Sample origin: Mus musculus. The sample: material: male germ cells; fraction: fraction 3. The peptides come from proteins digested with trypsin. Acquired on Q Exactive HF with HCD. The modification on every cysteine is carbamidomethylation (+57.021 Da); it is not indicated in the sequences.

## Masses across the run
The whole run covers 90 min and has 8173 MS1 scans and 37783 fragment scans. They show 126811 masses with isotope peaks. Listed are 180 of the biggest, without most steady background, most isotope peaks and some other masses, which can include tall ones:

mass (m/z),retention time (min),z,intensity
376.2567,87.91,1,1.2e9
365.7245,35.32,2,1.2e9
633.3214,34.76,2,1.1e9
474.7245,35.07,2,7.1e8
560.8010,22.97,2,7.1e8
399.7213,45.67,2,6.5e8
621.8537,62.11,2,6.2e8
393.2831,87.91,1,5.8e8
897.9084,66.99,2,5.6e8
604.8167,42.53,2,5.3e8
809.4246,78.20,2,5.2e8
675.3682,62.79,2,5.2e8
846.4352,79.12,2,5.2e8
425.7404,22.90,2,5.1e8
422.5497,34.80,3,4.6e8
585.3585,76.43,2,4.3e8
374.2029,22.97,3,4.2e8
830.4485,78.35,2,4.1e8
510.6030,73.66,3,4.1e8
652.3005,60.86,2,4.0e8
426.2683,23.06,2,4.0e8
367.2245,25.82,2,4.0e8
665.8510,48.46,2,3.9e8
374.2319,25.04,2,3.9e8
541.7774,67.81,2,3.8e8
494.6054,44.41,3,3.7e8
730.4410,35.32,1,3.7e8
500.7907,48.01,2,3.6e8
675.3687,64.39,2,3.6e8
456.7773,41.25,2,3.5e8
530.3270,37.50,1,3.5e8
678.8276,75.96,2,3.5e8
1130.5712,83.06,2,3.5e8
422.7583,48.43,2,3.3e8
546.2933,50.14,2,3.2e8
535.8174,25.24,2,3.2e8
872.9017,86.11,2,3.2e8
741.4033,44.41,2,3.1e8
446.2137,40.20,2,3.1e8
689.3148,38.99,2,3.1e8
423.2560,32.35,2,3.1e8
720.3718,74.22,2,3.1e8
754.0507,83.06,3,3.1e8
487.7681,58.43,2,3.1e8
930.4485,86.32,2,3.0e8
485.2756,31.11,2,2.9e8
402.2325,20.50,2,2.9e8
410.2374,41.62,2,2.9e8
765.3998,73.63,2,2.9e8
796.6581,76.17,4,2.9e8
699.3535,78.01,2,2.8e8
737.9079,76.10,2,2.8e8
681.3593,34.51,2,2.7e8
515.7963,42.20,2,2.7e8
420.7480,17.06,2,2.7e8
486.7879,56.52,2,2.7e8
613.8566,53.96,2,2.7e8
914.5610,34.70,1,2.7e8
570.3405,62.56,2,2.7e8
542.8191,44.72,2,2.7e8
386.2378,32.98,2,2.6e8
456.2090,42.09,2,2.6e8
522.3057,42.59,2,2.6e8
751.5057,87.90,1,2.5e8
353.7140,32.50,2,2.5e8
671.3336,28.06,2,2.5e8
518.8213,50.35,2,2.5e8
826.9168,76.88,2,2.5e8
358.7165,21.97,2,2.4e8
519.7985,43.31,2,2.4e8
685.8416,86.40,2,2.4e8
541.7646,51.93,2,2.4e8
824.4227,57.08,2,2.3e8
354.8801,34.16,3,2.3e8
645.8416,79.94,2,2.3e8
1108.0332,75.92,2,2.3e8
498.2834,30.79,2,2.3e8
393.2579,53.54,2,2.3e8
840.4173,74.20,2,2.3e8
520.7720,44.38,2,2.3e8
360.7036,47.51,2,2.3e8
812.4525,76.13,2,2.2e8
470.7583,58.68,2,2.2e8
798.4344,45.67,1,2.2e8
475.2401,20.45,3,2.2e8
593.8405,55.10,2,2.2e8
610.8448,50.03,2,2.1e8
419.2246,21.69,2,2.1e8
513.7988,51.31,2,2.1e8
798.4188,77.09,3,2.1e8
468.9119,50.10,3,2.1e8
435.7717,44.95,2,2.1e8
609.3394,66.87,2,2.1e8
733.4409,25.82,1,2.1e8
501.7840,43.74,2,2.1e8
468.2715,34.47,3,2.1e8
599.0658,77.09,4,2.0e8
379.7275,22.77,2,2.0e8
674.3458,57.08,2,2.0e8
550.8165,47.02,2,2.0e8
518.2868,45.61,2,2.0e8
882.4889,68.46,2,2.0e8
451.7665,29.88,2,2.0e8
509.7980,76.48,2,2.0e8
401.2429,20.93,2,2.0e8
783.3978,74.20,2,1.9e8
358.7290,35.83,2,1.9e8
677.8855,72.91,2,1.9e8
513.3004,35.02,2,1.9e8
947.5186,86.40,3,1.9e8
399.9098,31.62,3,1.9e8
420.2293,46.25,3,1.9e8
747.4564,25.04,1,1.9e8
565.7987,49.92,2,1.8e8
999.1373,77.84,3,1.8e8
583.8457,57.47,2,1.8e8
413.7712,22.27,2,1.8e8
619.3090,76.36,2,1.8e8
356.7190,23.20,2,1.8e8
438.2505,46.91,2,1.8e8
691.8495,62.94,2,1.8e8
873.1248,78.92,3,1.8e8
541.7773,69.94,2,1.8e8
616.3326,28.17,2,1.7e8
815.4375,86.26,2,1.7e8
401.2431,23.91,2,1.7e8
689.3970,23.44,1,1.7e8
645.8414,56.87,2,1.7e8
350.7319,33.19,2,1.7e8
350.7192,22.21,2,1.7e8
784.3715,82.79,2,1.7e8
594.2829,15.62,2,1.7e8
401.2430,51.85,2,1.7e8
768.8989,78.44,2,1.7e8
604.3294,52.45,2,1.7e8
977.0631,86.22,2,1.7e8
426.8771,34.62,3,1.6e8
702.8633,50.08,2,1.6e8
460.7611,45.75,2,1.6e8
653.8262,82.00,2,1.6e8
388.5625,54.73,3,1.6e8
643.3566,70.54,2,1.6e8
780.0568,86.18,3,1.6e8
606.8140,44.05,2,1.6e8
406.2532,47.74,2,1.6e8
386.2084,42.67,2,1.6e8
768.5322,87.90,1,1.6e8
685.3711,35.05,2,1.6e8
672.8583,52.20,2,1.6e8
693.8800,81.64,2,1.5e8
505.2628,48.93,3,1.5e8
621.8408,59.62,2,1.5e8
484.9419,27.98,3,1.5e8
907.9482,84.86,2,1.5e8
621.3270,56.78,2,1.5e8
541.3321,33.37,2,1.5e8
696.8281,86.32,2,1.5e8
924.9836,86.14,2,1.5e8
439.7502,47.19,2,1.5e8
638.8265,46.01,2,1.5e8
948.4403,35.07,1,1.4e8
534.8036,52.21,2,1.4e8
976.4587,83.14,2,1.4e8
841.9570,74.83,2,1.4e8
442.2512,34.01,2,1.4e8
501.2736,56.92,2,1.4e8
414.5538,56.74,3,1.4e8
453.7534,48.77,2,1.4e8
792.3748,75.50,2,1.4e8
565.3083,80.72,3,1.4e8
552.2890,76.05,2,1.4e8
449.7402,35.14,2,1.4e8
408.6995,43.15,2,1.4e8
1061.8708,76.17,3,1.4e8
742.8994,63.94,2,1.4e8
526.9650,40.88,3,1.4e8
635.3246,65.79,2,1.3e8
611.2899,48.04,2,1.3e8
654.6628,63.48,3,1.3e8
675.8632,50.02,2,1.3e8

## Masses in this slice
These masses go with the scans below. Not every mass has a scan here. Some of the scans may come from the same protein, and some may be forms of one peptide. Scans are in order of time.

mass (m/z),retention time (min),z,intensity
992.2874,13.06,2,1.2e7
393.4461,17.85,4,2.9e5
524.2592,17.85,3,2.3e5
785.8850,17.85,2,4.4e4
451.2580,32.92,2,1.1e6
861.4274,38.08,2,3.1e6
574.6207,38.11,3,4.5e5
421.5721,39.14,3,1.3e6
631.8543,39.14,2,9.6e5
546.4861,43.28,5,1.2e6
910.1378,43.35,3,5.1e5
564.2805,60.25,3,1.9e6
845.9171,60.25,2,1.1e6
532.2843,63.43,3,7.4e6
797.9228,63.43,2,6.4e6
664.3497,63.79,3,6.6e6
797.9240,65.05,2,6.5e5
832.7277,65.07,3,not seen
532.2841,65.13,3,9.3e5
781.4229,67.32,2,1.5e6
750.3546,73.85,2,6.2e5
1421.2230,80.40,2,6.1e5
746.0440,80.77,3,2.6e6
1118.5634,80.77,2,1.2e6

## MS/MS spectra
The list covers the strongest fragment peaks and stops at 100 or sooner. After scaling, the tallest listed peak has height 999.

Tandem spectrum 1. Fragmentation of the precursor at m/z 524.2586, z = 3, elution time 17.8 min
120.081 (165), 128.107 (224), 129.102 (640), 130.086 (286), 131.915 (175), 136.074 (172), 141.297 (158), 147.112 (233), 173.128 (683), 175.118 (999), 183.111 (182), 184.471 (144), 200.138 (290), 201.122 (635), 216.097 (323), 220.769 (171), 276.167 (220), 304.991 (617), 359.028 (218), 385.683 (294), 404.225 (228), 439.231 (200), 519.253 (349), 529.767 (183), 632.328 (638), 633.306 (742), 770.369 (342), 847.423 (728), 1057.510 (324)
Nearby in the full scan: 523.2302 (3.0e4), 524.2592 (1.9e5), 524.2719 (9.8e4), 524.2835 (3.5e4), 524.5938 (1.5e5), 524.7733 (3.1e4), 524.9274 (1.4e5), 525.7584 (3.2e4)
Proposed sequence: ASQNISTVHGHYTR
Confidence: highly likely
Alternative assignments: none found
Fragment matches:
175.118 → y1+ +R
276.167 → y2+ +T
439.231 → y3+ +Y
633.306 → y5+ +GH
770.369 → y6+ +H
385.683 → y6++
1057.510 → y9+ +STV
136.074 → immonium Y

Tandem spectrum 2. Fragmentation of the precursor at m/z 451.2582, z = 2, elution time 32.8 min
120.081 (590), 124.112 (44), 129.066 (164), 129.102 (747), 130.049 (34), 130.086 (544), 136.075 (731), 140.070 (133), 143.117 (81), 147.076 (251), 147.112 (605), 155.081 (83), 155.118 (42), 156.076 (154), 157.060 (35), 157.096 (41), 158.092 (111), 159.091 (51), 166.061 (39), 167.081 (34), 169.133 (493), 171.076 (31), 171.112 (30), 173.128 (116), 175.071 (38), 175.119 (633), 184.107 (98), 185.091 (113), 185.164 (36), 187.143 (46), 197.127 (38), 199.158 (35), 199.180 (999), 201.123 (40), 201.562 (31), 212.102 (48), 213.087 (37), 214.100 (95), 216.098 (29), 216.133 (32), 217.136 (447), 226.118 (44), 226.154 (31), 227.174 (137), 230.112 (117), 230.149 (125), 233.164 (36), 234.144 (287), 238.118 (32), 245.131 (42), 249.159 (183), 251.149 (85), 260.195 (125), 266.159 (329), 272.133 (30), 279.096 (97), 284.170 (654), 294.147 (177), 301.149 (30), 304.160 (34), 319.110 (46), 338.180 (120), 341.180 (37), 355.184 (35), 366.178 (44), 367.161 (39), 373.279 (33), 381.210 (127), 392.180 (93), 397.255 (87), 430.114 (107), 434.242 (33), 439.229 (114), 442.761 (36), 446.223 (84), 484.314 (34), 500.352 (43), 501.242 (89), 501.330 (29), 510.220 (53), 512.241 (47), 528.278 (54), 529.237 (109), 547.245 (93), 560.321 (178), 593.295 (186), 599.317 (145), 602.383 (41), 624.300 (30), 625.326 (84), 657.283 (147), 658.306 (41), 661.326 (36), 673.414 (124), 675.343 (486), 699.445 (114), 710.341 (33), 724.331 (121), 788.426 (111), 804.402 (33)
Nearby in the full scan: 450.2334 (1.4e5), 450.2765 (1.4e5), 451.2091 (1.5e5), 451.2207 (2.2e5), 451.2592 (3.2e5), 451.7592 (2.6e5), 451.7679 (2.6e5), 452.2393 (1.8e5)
Proposed sequence: LIDYIHK
Confidence: almost certain
Alternative assignments: none found
Fragment matches:
147.112 → y1+ +K
284.170 → y2+ +H
397.255 → y3+ +I
560.321 → y4+ +Y
675.343 → y5+ +D
788.426 → y6+ +I
227.174 → b2+ +LI
129.102 → y1-H2O+
130.086 → y1-NH3+
266.159 → y2-H2O+
199.180 → a2+
392.180 → int IDY
529.237 → int DYIH
136.075 → immonium Y

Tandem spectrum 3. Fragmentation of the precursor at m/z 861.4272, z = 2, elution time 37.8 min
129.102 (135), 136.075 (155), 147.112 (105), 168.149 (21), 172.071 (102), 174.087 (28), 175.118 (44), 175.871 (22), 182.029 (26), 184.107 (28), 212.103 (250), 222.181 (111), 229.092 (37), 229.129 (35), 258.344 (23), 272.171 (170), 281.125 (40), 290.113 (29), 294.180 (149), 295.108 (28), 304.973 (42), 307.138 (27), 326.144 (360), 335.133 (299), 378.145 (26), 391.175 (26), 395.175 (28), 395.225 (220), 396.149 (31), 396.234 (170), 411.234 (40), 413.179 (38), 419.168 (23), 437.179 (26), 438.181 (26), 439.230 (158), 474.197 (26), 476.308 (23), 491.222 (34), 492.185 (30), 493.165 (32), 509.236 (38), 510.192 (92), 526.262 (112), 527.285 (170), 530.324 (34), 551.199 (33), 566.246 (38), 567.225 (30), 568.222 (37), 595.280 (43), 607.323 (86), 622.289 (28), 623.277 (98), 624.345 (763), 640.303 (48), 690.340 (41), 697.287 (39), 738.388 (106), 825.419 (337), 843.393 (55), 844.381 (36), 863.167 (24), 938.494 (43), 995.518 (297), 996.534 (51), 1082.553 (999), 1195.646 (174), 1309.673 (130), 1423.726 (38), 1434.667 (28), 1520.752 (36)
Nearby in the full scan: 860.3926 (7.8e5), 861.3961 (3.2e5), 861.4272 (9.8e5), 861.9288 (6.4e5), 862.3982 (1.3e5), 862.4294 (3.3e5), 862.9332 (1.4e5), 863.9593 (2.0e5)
Proposed sequence: NSPNNISGISNPPGTPR
Confidence: almost certain
Alternative assignments: none found
Fragment matches:
175.118 → y1+ +R
272.171 → y2+ +P
527.285 → y5+ +PGT
624.345 → y6+ +P
738.388 → y7+ +N
825.419 → y8+ +S
938.494 → y9+ +I
995.518 → y10+ +G
1082.553 → y11+ +S
1195.646 → y12+ +I
1309.673 → y13+ +N
1423.726 → y14+ +N
413.179 → b4+
640.303 → b6+ +NI
607.323 → y6-NH3+
281.125 → b3-H2O+
396.149 → b4-NH3+
510.192 → b5-NH3+
622.289 → b6-H2O+
623.277 → b6-NH3+
174.087 → a2+
184.107 → int PN-CO
212.103 → int PN
229.092 → int NN
326.144 → int PNN
439.230 → int PNNI
526.262 → int PNNIS

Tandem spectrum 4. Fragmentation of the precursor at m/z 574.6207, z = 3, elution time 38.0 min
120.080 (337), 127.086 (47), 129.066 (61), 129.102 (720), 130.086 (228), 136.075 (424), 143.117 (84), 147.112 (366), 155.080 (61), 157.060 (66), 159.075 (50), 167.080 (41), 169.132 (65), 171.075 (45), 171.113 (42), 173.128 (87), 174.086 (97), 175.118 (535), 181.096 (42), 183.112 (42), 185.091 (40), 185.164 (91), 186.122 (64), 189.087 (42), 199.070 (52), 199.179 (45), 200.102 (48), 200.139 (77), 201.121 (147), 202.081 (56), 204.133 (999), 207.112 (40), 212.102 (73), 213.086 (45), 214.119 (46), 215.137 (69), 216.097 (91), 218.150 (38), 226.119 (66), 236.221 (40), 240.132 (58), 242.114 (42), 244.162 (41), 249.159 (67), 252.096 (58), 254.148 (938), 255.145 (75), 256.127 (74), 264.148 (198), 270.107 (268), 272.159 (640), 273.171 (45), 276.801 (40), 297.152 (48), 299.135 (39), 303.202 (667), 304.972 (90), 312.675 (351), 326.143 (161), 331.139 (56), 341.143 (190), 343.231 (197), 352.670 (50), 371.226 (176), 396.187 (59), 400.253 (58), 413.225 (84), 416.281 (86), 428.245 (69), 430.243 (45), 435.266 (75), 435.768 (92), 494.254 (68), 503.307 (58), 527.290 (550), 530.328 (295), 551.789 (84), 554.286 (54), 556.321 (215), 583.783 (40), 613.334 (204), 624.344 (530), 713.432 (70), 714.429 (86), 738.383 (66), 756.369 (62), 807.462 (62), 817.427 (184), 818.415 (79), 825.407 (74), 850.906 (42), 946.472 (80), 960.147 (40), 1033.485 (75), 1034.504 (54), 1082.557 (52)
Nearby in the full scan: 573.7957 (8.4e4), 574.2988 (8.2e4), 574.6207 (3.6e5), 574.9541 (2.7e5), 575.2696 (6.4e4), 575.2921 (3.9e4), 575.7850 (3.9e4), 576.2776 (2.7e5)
Same neutral mass as scan 3, at another charge and at about the same time. Shared peaks include that scan's y1+, y5+, y6+, y7+, y8+ and y11+.
Proposed sequence: NSPNNISGISNPPGTPR
Confidence: almost certain
Alternative assignments: none found
Fragment matches:
175.118 → y1+ +R
430.243 → y4+ +GTP
527.290 → y5+ +P
264.148 → y5++
624.344 → y6+ +P
312.675 → y6++
738.383 → y7+ +N
825.407 → y8+ +S
1082.557 → y11+ +SGI
202.081 → b2+ +NS
299.135 → b3+ +P
255.145 → y2-NH3+
207.112 → y4-NH3++
174.086 → a2+

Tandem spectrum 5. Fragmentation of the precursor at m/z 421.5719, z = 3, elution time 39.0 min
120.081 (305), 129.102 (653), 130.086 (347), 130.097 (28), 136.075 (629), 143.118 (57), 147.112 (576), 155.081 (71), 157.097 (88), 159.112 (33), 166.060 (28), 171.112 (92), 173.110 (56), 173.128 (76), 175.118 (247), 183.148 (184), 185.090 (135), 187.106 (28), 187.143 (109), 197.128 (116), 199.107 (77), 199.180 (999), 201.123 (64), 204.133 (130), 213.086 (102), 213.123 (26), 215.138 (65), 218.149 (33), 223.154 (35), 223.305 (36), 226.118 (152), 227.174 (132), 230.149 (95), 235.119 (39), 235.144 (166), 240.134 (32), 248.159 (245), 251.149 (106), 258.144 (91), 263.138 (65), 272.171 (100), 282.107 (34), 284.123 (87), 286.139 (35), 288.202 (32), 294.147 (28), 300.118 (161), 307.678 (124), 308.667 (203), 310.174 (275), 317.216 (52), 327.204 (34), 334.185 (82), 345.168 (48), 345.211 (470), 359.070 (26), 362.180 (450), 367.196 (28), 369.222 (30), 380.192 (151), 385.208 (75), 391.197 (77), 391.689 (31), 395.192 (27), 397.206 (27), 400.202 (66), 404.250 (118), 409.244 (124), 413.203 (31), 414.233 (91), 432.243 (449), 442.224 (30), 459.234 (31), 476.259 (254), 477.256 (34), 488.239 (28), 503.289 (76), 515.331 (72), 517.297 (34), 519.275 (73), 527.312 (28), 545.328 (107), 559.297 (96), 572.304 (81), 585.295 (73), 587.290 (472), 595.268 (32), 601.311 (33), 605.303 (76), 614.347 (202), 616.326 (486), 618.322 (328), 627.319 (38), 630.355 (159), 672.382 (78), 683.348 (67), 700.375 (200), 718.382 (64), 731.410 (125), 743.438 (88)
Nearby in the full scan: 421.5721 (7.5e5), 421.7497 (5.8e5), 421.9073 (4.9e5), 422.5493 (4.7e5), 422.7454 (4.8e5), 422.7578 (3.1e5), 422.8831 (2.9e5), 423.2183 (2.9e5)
Proposed sequence: ELHPQLLSPTK
Confidence: almost certain
Alternative assignments: none found
Fragment matches:
147.112 → y1+ +K
248.159 → y2+ +T
345.211 → y3+ +P
173.110 → y3++
432.243 → y4+ +S
545.328 → y5+ +L
380.192 → b3+ +ELH
605.303 → b5+ +PQ
718.382 → b6+ +L
129.102 → y1-H2O+
130.086 → y1-NH3+
230.149 → y2-H2O+
327.204 → y3-H2O+
414.233 → y4-H2O+
527.312 → y5-H2O+
362.180 → b3-H2O+
459.234 → b4-H2O+
587.290 → b5-H2O+
294.147 → b5-H2O++
700.375 → b6-H2O+
215.138 → a2+
286.139 → int SPT
476.259 → int LHPQ

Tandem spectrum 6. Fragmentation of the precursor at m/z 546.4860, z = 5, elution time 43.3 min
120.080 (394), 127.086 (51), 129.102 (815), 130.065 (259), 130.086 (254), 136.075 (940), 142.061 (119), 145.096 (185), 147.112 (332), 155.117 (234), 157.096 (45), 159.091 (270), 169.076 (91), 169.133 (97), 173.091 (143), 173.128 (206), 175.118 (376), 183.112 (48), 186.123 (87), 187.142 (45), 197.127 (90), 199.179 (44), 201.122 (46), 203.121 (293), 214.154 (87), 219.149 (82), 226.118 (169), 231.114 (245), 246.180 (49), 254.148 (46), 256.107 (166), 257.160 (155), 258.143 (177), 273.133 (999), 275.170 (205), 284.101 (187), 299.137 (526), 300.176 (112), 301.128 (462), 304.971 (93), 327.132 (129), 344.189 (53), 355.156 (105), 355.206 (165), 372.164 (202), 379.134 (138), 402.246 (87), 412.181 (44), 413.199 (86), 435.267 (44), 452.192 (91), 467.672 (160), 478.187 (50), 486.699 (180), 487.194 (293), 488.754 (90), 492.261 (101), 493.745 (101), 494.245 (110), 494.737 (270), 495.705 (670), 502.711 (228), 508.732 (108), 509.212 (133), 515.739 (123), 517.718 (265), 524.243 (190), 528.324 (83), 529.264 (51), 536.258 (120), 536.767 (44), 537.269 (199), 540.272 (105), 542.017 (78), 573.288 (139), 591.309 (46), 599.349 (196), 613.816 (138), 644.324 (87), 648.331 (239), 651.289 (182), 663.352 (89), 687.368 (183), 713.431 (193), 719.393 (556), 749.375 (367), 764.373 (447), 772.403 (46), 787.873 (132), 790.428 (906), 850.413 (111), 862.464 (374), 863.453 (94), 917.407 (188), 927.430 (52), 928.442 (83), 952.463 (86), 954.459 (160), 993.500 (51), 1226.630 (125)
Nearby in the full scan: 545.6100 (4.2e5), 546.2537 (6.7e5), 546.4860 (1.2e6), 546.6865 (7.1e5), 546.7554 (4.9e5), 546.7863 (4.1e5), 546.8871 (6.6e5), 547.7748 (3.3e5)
Proposed sequence: ATVQGAQHVFQHVVPQEGKPVTN(deam)QK
Confidence: highly likely
Alternative assignments: none found
Fragment matches:
147.112 → y1+ +K
275.170 → y2+ +Q
687.368 → y6+
344.189 → y6++
1226.630 → y11+
613.816 → y11++
663.352 → y12++ +V
173.091 → b2+ +AT
129.102 → y1-H2O+
130.086 → y1-NH3+
257.160 → y2-H2O+
258.143 → y2-NH3+
573.288 → y5-NH3+
492.261 → y9-H2O++
772.403 → y14-H2O++
254.148 → b3-H2O+
145.096 → a2+
120.080 → immonium F

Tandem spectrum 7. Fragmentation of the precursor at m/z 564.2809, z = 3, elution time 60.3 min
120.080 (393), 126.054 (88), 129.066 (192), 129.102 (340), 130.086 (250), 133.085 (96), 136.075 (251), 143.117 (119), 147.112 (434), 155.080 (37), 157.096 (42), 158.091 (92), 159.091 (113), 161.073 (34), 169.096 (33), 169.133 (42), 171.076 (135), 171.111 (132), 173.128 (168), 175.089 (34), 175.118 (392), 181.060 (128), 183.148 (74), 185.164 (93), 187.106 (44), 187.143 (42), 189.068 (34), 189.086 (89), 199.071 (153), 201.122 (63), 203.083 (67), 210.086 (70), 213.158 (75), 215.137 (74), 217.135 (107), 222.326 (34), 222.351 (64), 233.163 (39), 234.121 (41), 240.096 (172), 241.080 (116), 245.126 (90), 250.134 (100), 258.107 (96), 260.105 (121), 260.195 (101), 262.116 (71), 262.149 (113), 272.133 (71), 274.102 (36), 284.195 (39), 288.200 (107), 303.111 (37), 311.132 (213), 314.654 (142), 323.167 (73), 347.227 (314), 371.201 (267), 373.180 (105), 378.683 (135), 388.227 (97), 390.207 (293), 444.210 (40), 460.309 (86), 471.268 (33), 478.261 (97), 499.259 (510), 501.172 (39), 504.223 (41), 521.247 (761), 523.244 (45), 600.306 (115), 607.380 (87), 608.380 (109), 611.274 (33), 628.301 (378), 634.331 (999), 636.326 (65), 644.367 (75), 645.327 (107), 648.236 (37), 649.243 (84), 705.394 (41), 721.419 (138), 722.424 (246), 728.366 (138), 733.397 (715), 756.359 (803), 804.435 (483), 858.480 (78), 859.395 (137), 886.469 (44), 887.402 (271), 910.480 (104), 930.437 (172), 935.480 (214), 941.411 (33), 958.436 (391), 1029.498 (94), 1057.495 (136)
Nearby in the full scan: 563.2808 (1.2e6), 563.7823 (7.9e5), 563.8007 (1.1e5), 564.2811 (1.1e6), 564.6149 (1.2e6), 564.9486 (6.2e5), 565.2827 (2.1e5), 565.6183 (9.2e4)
Proposed sequence: RDVQEQMAVLMQSR
Confidence: almost certain
Alternative assignments: none found
Fragment matches:
175.118 → y1+ +R
262.149 → y2+ +S
390.207 → y3+ +Q
521.247 → y4+ +M
634.331 → y5+ +L
733.397 → y6+ +V
804.435 → y7+ +A
935.480 → y8+ +M
272.133 → b2+ +RD
371.201 → b3+ +V
499.259 → b4+ +Q
250.134 → b4++
628.301 → b5+ +E
314.654 → b5++
756.359 → b6+ +Q
378.683 → b6++
887.402 → b7+ +M
958.436 → b8+ +A
1057.495 → b9+ +V
158.091 → y1-NH3+
245.126 → y2-NH3+
373.180 → y3-NH3+
504.223 → y4-NH3+
611.274 → b5-NH3+
941.411 → b8-NH3+
471.268 → a4+
600.306 → a5+
728.366 → a6+
930.437 → a8+
143.117 → int AV-CO
171.111 → int AV
175.089 → int MA-CO
185.164 → int VL-CO
203.083 → int MA
213.158 → int VL
240.096 → int QE-H2O
258.107 → int QE
260.105 → int QM
284.195 → int AVL
Apparently also in the isolation window: ESGMNFISIK, 2+, precursor 563.28. Ions: y1+ 147.112, y2+ 260.195, b3+ 274.102, y3+ 347.227, y4+ 460.309, y5+ 607.380, y6+ 721.419

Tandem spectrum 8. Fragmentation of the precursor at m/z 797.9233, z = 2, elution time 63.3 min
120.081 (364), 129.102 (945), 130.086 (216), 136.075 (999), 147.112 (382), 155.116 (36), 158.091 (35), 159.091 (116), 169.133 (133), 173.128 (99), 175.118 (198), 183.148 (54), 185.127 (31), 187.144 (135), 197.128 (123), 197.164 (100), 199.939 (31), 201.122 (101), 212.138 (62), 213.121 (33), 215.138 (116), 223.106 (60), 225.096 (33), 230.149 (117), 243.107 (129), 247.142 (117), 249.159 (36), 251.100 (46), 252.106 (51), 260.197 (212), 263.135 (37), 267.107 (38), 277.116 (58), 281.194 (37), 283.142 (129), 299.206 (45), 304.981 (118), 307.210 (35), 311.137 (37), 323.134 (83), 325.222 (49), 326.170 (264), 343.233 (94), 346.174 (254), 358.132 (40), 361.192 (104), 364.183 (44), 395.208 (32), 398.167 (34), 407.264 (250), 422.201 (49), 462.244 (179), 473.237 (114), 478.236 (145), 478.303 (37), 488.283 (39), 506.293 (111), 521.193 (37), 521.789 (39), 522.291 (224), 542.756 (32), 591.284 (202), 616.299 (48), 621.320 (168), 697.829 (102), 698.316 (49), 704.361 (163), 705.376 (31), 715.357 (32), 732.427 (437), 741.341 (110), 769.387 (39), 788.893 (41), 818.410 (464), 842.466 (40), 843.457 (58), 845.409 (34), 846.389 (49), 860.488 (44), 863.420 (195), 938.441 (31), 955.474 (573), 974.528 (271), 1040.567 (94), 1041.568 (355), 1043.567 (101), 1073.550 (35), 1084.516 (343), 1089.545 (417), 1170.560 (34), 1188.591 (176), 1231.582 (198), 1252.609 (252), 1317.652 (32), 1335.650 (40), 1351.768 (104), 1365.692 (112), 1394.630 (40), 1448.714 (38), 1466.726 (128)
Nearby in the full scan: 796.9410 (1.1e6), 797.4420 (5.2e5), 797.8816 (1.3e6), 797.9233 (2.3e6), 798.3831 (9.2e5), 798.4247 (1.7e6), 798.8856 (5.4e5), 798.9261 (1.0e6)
Proposed sequence: KTLYN(deam)NQPIDFLK
Confidence: almost certain
Alternative assignments: none found
Fragment matches:
147.112 → y1+ +K
260.197 → y2+ +L
407.264 → y3+ +F
522.291 → y4+ +D
732.427 → y6+ +PI
860.488 → y7+ +Q
974.528 → y8+ +N
1089.545 → y9+ +N(deam)
1252.609 → y10+ +Y
1365.692 → y11+ +L
1466.726 → y12+ +T
230.149 → b2+ +KT
343.233 → b3+ +L
506.293 → b4+ +Y
621.320 → b5+ +N(deam)
863.420 → b7+ +NQ
1073.550 → b9+ +PI
1188.591 → b10+ +D
1335.650 → b11+ +F
1448.714 → b12+ +L
129.102 → y1-H2O+
130.086 → y1-NH3+
842.466 → y7-H2O+
843.457 → y7-NH3+
212.138 → b2-H2O+
213.121 → b2-NH3+
325.222 → b3-H2O+
488.283 → b4-H2O+
845.409 → b7-H2O+
846.389 → b7-NH3+
1170.560 → b10-H2O+
1317.652 → b11-H2O+
478.303 → a4+
187.144 → int TL-CO
197.128 → int TL-H2O
215.138 → int TL
243.107 → int NQ
326.170 → int PID
358.132 → int N(deam)NQ
473.237 → int PIDF
521.193 → int YN(deam)NQ
120.081 → immonium F
136.075 → immonium Y

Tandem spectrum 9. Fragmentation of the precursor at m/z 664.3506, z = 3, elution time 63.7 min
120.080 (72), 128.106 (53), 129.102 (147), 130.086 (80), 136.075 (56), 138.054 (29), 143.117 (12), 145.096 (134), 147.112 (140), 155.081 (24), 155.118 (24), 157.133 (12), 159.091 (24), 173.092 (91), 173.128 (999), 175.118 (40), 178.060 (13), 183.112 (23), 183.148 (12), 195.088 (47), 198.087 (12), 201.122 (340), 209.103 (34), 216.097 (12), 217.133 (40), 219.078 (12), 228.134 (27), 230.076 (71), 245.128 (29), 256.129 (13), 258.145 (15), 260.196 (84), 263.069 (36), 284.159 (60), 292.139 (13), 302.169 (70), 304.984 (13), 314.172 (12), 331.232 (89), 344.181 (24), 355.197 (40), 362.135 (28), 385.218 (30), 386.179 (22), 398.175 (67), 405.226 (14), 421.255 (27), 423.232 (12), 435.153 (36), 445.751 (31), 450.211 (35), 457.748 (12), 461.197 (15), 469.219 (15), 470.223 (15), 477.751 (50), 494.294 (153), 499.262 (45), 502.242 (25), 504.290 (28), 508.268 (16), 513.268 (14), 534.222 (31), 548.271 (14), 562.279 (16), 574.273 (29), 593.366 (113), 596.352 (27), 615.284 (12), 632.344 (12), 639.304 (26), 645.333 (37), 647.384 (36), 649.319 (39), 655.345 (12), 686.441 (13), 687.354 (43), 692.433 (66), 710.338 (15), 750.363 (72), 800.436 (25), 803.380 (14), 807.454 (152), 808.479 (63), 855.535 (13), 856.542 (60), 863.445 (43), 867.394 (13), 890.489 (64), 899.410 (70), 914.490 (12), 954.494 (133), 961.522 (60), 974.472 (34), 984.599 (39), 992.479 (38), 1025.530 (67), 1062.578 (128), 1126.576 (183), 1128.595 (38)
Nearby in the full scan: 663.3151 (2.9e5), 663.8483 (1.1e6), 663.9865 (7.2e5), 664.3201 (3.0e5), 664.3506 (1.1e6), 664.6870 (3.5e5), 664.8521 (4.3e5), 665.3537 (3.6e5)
Proposed sequence: HGHELLINTLITSGADTAK
Confidence: almost certain
Alternative assignments: none found
Fragment matches:
147.112 → y1+ +K
562.279 → y6+
649.319 → y7+ +S
750.363 → y8+ +T
863.445 → y9+ +I
195.088 → b2+ +HG
461.197 → b4+ +HE
574.273 → b5+ +L
687.354 → b6+ +L
344.181 → b6++
800.436 → b7+ +I
914.490 → b8+ +N
457.748 → b8++
508.268 → b9++ +T
1128.595 → b10+ +L
129.102 → y1-H2O+
130.086 → y1-NH3+
201.122 → y2-NH3+
302.169 → y3-NH3+
209.103 → y4-NH3++
890.489 → y17-NH3++
499.262 → b9-H2O++
198.087 → int SGA-H2O
216.097 → int SGA
Apparently also in the isolation window: TVTAM(ox)DVVYALK, 2+, precursor 663.85. Ions: y2+ 260.196, y3+ 331.232, y4+ 494.294, y5+ 593.366, y6+ 692.433, y7+ 807.454, y8+ 954.494, y9+ 1025.530, y10+ 1126.576

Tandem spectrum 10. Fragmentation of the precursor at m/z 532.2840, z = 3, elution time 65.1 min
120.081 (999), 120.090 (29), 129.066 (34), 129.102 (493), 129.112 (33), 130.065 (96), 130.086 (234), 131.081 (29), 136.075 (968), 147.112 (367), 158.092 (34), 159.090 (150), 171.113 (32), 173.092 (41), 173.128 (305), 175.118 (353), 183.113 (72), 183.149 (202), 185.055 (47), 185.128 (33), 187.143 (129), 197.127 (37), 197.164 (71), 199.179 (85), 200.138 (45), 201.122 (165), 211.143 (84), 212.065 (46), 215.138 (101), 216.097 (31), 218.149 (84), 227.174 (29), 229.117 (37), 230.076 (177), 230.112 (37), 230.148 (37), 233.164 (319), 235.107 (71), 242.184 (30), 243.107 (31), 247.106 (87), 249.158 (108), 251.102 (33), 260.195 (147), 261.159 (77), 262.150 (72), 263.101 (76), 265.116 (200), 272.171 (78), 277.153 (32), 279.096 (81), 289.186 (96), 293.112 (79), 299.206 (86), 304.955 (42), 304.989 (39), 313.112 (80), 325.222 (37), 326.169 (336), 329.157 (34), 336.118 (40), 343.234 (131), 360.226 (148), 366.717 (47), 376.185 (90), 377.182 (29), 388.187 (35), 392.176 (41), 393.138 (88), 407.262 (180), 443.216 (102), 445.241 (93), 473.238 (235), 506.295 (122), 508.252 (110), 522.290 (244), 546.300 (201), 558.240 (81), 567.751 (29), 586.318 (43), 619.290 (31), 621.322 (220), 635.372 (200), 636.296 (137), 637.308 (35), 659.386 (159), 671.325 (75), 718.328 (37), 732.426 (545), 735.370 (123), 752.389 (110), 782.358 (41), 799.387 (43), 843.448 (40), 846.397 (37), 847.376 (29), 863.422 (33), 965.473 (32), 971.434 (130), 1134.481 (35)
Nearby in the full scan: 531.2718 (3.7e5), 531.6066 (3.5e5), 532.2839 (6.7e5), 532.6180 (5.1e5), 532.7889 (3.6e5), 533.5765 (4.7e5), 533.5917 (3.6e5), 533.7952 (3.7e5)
The same neutral mass as scan 8, at another charge, but 2 min later. The peaks in common include scan 8's b4+, b5+, b7+, y1+, y2+, y3+, y4+ and y6+.
Proposed sequence: KTLYN(deam)NQPIDFLK
Confidence: highly likely
Alternative assignments: none found
Fragment matches:
147.112 → y1+ +K
260.195 → y2+ +L
407.262 → y3+ +F
522.290 → y4+ +D
635.372 → y5+ +I
732.426 → y6+ +P
366.717 → y6++
230.148 → b2+ +KT
343.234 → b3+ +L
506.295 → b4+ +Y
621.322 → b5+ +N(deam)
735.370 → b6+ +N
863.422 → b7+ +Q
129.102 → y1-H2O+
130.086 → y1-NH3+
242.184 → y2-H2O+
325.222 → b3-H2O+
846.397 → b7-NH3+
326.169 → int PID
376.185 → int IDF
393.138 → int YN(deam)N
473.238 → int PIDF
586.318 → int PIDFL
120.081 → immonium F
136.075 → immonium Y

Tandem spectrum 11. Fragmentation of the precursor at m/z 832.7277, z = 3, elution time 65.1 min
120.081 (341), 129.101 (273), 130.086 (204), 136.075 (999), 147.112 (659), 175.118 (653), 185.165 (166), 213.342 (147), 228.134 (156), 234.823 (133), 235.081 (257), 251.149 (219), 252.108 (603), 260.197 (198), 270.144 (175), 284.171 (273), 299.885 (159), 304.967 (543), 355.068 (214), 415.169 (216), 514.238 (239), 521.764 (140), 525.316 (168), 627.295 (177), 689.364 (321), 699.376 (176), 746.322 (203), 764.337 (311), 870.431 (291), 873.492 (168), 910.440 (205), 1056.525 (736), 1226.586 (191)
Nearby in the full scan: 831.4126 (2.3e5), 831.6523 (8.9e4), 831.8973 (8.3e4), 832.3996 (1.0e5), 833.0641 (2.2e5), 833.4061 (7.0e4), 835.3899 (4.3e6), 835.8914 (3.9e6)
Proposed sequence: NHYVSYMSSLSAVSVTEDQLHK selected as M+1
Confidence: highly likely
Alternative assignments: none found
Fragment matches:
147.112 → y1+ +K
284.171 → y2+ +H
525.316 → y4+ +QL
870.431 → y7+ +TED
1056.525 → y9+ +SV
252.108 → b2+ +NH
415.169 → b3+ +Y
514.238 → b4+ +V
764.337 → b6+ +SY
129.101 → y1-H2O+
130.086 → y1-NH3+
235.081 → b2-NH3+
746.322 → b6-H2O+
251.149 → int LH
136.075 → immonium Y

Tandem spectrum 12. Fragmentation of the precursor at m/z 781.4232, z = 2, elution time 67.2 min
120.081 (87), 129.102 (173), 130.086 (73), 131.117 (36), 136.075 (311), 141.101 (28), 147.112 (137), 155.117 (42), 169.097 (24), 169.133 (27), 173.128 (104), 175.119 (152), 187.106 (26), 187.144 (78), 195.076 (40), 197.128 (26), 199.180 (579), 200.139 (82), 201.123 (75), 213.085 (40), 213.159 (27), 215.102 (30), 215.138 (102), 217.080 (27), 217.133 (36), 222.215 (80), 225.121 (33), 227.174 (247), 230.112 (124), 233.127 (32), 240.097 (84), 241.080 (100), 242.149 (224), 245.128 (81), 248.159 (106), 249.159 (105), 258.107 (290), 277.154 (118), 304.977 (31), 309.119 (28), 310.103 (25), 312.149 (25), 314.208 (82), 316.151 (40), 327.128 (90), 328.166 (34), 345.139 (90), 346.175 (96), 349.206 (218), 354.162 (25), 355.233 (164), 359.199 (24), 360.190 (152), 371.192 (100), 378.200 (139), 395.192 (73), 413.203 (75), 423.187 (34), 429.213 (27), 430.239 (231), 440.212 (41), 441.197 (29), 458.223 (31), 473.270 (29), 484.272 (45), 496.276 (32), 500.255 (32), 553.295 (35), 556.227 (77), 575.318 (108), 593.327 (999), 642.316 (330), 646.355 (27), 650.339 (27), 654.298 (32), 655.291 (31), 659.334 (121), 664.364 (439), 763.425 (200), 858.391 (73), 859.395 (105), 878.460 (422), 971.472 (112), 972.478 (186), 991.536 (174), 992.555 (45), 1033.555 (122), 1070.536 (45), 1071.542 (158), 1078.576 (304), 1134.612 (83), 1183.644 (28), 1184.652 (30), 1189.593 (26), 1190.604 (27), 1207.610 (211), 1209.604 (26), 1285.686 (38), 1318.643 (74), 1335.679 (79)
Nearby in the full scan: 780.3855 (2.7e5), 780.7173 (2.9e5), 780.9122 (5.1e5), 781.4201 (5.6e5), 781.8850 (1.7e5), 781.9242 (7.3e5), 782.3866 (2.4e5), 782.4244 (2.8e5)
Proposed sequence: ILQESIDVAPFTTK
Confidence: almost certain
Alternative assignments: none found
Fragment matches:
147.112 → y1+ +K
248.159 → y2+ +T
349.206 → y3+ +T
496.276 → y4+ +F
593.327 → y5+ +P
664.364 → y6+ +A
763.425 → y7+ +V
878.460 → y8+ +D
991.536 → y9+ +I
1078.576 → y10+ +S
1207.610 → y11+ +E
1335.679 → y12+ +Q
227.174 → b2+ +IL
355.233 → b3+ +Q
484.272 → b4+ +E
129.102 → y1-H2O+
130.086 → y1-NH3+
575.318 → y5-H2O+
646.355 → y6-H2O+
1189.593 → y11-H2O+
1190.604 → y11-NH3+
1318.643 → y12-NH3+
659.334 → y12-H2O++
553.295 → b5-H2O+
199.180 → a2+
141.101 → int AP-CO
169.097 → int AP
173.128 → int SI-CO
187.106 → int DV-CO
201.123 → int SI
215.102 → int DV
217.080 → int ES
217.133 → int PF-CO
230.112 → int QE-CO
240.097 → int QE-H2O
242.149 → int LQ
245.128 → int PF
258.107 → int QE
316.151 → int SID
327.128 → int QES-H2O
328.166 → int PFT-H2O
345.139 → int QES
346.175 → int PFT
371.192 → int LQE
458.223 → int LQES
120.081 → immonium F

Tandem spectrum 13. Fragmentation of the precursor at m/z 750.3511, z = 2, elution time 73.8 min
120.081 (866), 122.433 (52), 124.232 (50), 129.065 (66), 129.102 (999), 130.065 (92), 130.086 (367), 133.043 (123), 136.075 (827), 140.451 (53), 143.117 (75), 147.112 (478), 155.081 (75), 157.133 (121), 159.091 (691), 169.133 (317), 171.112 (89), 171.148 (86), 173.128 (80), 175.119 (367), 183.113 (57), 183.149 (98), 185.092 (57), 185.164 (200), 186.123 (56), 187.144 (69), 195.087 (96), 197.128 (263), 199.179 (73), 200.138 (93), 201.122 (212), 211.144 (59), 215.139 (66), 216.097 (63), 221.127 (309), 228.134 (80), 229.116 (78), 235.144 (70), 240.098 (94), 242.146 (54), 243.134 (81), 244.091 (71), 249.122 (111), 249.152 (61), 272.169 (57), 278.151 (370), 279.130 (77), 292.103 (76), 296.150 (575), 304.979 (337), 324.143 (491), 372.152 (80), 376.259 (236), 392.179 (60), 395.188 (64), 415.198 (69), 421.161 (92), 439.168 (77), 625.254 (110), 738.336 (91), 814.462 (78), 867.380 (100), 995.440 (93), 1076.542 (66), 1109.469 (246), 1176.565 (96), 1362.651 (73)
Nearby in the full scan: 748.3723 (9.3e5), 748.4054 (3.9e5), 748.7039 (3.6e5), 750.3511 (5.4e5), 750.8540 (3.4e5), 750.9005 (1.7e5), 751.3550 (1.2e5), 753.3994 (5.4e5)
Proposed sequence: HWDWLEQNIMK
Confidence: almost certain
Alternative assignments: none found
Fragment matches:
147.112 → y1+ +K
278.151 → y2+ +M
1176.565 → y9+
1362.651 → y10+ +W
324.143 → b2+ +HW
439.168 → b3+ +D
625.254 → b4+ +W
738.336 → b5+ +L
867.380 → b6+ +E
995.440 → b7+ +Q
1109.469 → b8+ +N
129.102 → y1-H2O+
130.086 → y1-NH3+
421.161 → b3-H2O+
296.150 → a2+
372.152 → int EQN
415.198 → int DWL
159.091 → immonium W

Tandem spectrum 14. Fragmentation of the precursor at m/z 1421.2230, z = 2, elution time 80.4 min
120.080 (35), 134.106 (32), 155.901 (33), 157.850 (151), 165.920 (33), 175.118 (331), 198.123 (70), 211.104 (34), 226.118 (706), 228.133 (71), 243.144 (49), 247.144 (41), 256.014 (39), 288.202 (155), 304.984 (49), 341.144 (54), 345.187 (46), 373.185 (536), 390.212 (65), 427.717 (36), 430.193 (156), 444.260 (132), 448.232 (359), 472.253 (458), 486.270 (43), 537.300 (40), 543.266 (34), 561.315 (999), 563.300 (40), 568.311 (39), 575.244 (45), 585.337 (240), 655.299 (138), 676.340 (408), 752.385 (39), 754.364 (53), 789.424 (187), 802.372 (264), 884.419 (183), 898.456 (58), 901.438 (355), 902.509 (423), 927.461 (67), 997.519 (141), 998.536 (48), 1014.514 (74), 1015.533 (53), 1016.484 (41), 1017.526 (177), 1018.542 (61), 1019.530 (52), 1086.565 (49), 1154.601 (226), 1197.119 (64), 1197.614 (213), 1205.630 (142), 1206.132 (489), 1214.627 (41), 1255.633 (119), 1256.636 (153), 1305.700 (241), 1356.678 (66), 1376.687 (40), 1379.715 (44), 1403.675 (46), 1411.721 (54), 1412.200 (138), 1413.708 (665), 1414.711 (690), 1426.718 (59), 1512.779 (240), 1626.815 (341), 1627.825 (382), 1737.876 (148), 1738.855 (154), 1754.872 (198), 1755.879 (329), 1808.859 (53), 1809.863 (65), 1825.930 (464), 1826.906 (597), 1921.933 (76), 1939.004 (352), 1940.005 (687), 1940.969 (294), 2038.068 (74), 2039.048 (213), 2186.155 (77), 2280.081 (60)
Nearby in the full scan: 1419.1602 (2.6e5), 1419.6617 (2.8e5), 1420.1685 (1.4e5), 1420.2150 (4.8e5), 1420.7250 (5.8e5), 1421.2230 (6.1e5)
Proposed sequence: LNSDPQFVLAQNVGTTHDLLDICLR selected as M+2
Confidence: almost certain
Alternative assignments: none found
Fragment matches:
175.118 → y1+ +R
288.202 → y2+ +L
448.232 → y3+ +C
561.315 → y4+ +I
676.340 → y5+ +D
789.424 → y6+ +L
902.509 → y7+ +L
1017.526 → y8+ +D
1154.601 → y9+ +H
1255.633 → y10+ +T
1356.678 → y11+ +T
1413.708 → y12+ +G
1512.779 → y13+ +V
1626.815 → y14+ +N
1754.872 → y15+ +Q
1825.930 → y16+ +A
1939.004 → y17+ +L
2038.068 → y18+ +V
1019.530 → y18++
1205.630 → y21++ +PQF
228.133 → b2+ +LN
430.193 → b4+ +SD
655.299 → b6+ +PQ
802.372 → b7+ +F
901.438 → b8+ +V
1014.514 → b9+ +L
1426.718 → b13+
1737.876 → y15-NH3+
1197.119 → y21-NH3++
211.104 → b2-NH3+
884.419 → b8-NH3+
1411.721 → parent-NH3++
198.123 → int PQ-CO
226.118 → int PQ
247.144 → int FV
341.144 → int DPQ
373.185 → int PQF
472.253 → int PQFV
585.337 → int PQFVL
120.080 → immonium F
1197.614 → y21-NH3++ isotope
1206.132 → y21++ isotope
1256.636 → y10+ isotope
1414.711 → y12+ isotope
1627.825 → y14+ isotope
1755.879 → y15+ isotope
1940.005 → y17+ isotope

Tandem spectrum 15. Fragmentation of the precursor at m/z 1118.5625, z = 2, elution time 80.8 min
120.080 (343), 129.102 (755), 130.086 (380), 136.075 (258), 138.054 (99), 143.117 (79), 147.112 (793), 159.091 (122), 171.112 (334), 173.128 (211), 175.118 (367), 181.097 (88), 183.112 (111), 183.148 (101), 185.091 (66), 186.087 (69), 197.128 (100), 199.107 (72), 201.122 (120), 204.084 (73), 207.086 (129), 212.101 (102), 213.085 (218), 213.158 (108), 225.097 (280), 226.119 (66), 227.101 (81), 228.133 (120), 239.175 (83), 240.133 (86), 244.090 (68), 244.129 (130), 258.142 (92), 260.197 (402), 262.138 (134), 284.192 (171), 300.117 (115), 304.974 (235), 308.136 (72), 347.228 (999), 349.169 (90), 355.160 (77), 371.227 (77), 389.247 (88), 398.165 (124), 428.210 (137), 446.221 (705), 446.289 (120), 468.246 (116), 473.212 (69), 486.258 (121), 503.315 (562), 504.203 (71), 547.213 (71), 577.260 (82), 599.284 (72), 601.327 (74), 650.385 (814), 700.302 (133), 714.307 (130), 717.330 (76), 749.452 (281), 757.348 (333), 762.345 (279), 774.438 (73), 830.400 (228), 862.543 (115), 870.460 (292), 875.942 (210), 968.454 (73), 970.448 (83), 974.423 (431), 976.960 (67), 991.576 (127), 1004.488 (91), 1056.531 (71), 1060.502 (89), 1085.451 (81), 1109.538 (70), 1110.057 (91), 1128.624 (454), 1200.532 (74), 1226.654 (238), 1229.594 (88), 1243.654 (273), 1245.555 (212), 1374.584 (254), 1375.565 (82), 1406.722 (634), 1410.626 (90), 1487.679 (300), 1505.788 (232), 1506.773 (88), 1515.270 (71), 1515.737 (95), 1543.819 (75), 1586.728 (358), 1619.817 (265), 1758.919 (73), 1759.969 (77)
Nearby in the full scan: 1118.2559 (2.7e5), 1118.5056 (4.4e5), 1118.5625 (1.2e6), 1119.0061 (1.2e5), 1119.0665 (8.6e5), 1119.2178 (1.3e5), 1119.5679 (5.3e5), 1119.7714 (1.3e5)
Proposed sequence: LGLSDMNVYDHELVFGVSLK
Confidence: almost certain
Alternative assignments: none found
Fragment matches:
147.112 → y1+ +K
260.197 → y2+ +L
347.228 → y3+ +S
446.289 → y4+ +V
503.315 → y5+ +G
650.385 → y6+ +F
749.452 → y7+ +V
862.543 → y8+ +L
991.576 → y9+ +E
1128.624 → y10+ +H
1243.654 → y11+ +D
1406.722 → y12+ +Y
1505.788 → y13+ +V
1619.817 → y14+ +N
875.942 → y15++ +M
976.960 → y17++ +SD
171.112 → b2+ +LG
284.192 → b3+ +L
371.227 → b4+ +S
486.258 → b5+ +D
830.400 → b8+ +MNV
1245.555 → b11+ +YDH
1374.584 → b12+ +E
1487.679 → b13+ +L
1586.728 → b14+ +V
129.102 → y1-H2O+
130.086 → y1-NH3+
1226.654 → y11-NH3+
968.454 → y17-NH3++
468.246 → b5-H2O+
599.284 → b6-H2O+
714.307 → b7-NH3+
143.117 → a2+
1109.538 → parent-H2O++
1110.057 → parent-NH3++
173.128 → int LS-CO
183.112 → int LS-H2O
201.122 → int LS
213.158 → int LV
226.119 → int GVS-H2O
240.133 → int GLS-H2O
244.129 → int GVS
258.142 → int GLS
120.080 → immonium F
136.075 → immonium Y

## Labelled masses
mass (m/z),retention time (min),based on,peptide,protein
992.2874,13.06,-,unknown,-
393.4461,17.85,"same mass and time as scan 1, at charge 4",ASQNISTVHGHYTR,Jmjd1c
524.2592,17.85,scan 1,ASQNISTVHGHYTR,Jmjd1c
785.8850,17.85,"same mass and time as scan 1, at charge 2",ASQNISTVHGHYTR,Jmjd1c
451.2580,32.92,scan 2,LIDYIHK,Piwil1
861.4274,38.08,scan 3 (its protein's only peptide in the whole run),NSPNNISGISNPPGTPR,Ssbp3 (rests on one peptide)
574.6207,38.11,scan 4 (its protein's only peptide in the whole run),NSPNNISGISNPPGTPR,Ssbp3 (rests on one peptide)
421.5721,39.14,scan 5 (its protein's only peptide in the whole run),ELHPQLLSPTK,Rab3il1 (rests on one peptide)
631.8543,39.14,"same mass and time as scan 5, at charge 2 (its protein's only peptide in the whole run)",ELHPQLLSPTK,Rab3il1 (rests on one peptide)
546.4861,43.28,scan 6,ATVQGAQHVFQHVVPQEGKPVTN(deam)QK,Blmh
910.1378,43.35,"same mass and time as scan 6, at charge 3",ATVQGAQHVFQHVVPQEGKPVTN(deam)QK,Blmh
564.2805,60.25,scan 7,RDVQEQMAVLMQSR,Rabep1
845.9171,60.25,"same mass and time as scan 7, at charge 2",RDVQEQMAVLMQSR,Rabep1
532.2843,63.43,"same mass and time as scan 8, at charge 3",KTLYN(deam)NQPIDFLK,Blmh
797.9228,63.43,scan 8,KTLYN(deam)NQPIDFLK,Blmh
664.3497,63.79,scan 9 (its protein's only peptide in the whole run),HGHELLINTLITSGADTAK,Ankrd44 (rests on one peptide)
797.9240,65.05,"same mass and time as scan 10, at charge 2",KTLYN(deam)NQPIDFLK,Blmh
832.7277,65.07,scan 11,NHYVSYMSSLSAVSVTEDQLHK selected as M+1,Jmjd1c
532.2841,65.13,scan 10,KTLYN(deam)NQPIDFLK,Blmh
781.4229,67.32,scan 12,ILQESIDVAPFTTK,Jmjd1c
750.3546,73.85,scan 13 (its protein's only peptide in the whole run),HWDWLEQNIMK,Tbc1d8b (rests on one peptide)
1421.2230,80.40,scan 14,LNSDPQFVLAQNVGTTHDLLDICLR selected as M+2,Blmh
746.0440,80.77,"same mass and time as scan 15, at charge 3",LGLSDMNVYDHELVFGVSLK,Blmh
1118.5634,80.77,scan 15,LGLSDMNVYDHELVFGVSLK,Blmh

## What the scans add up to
- Scans 1, 11 and 12: 3 peptides of Probable JmjC domain-containing histone demethylation protein 2C (Jmjd1c, Q69ZK6). These scans cover residues 84-97, 413-434 and 838-851 of its 2350 residues.
- Scans 6, 8, 10, 14 and 15: 4 peptides of Bleomycin hydrolase (Blmh, Q8R016). These scans cover residues 18-42, 44-68, 297-309 and 336-355 of its 455 residues.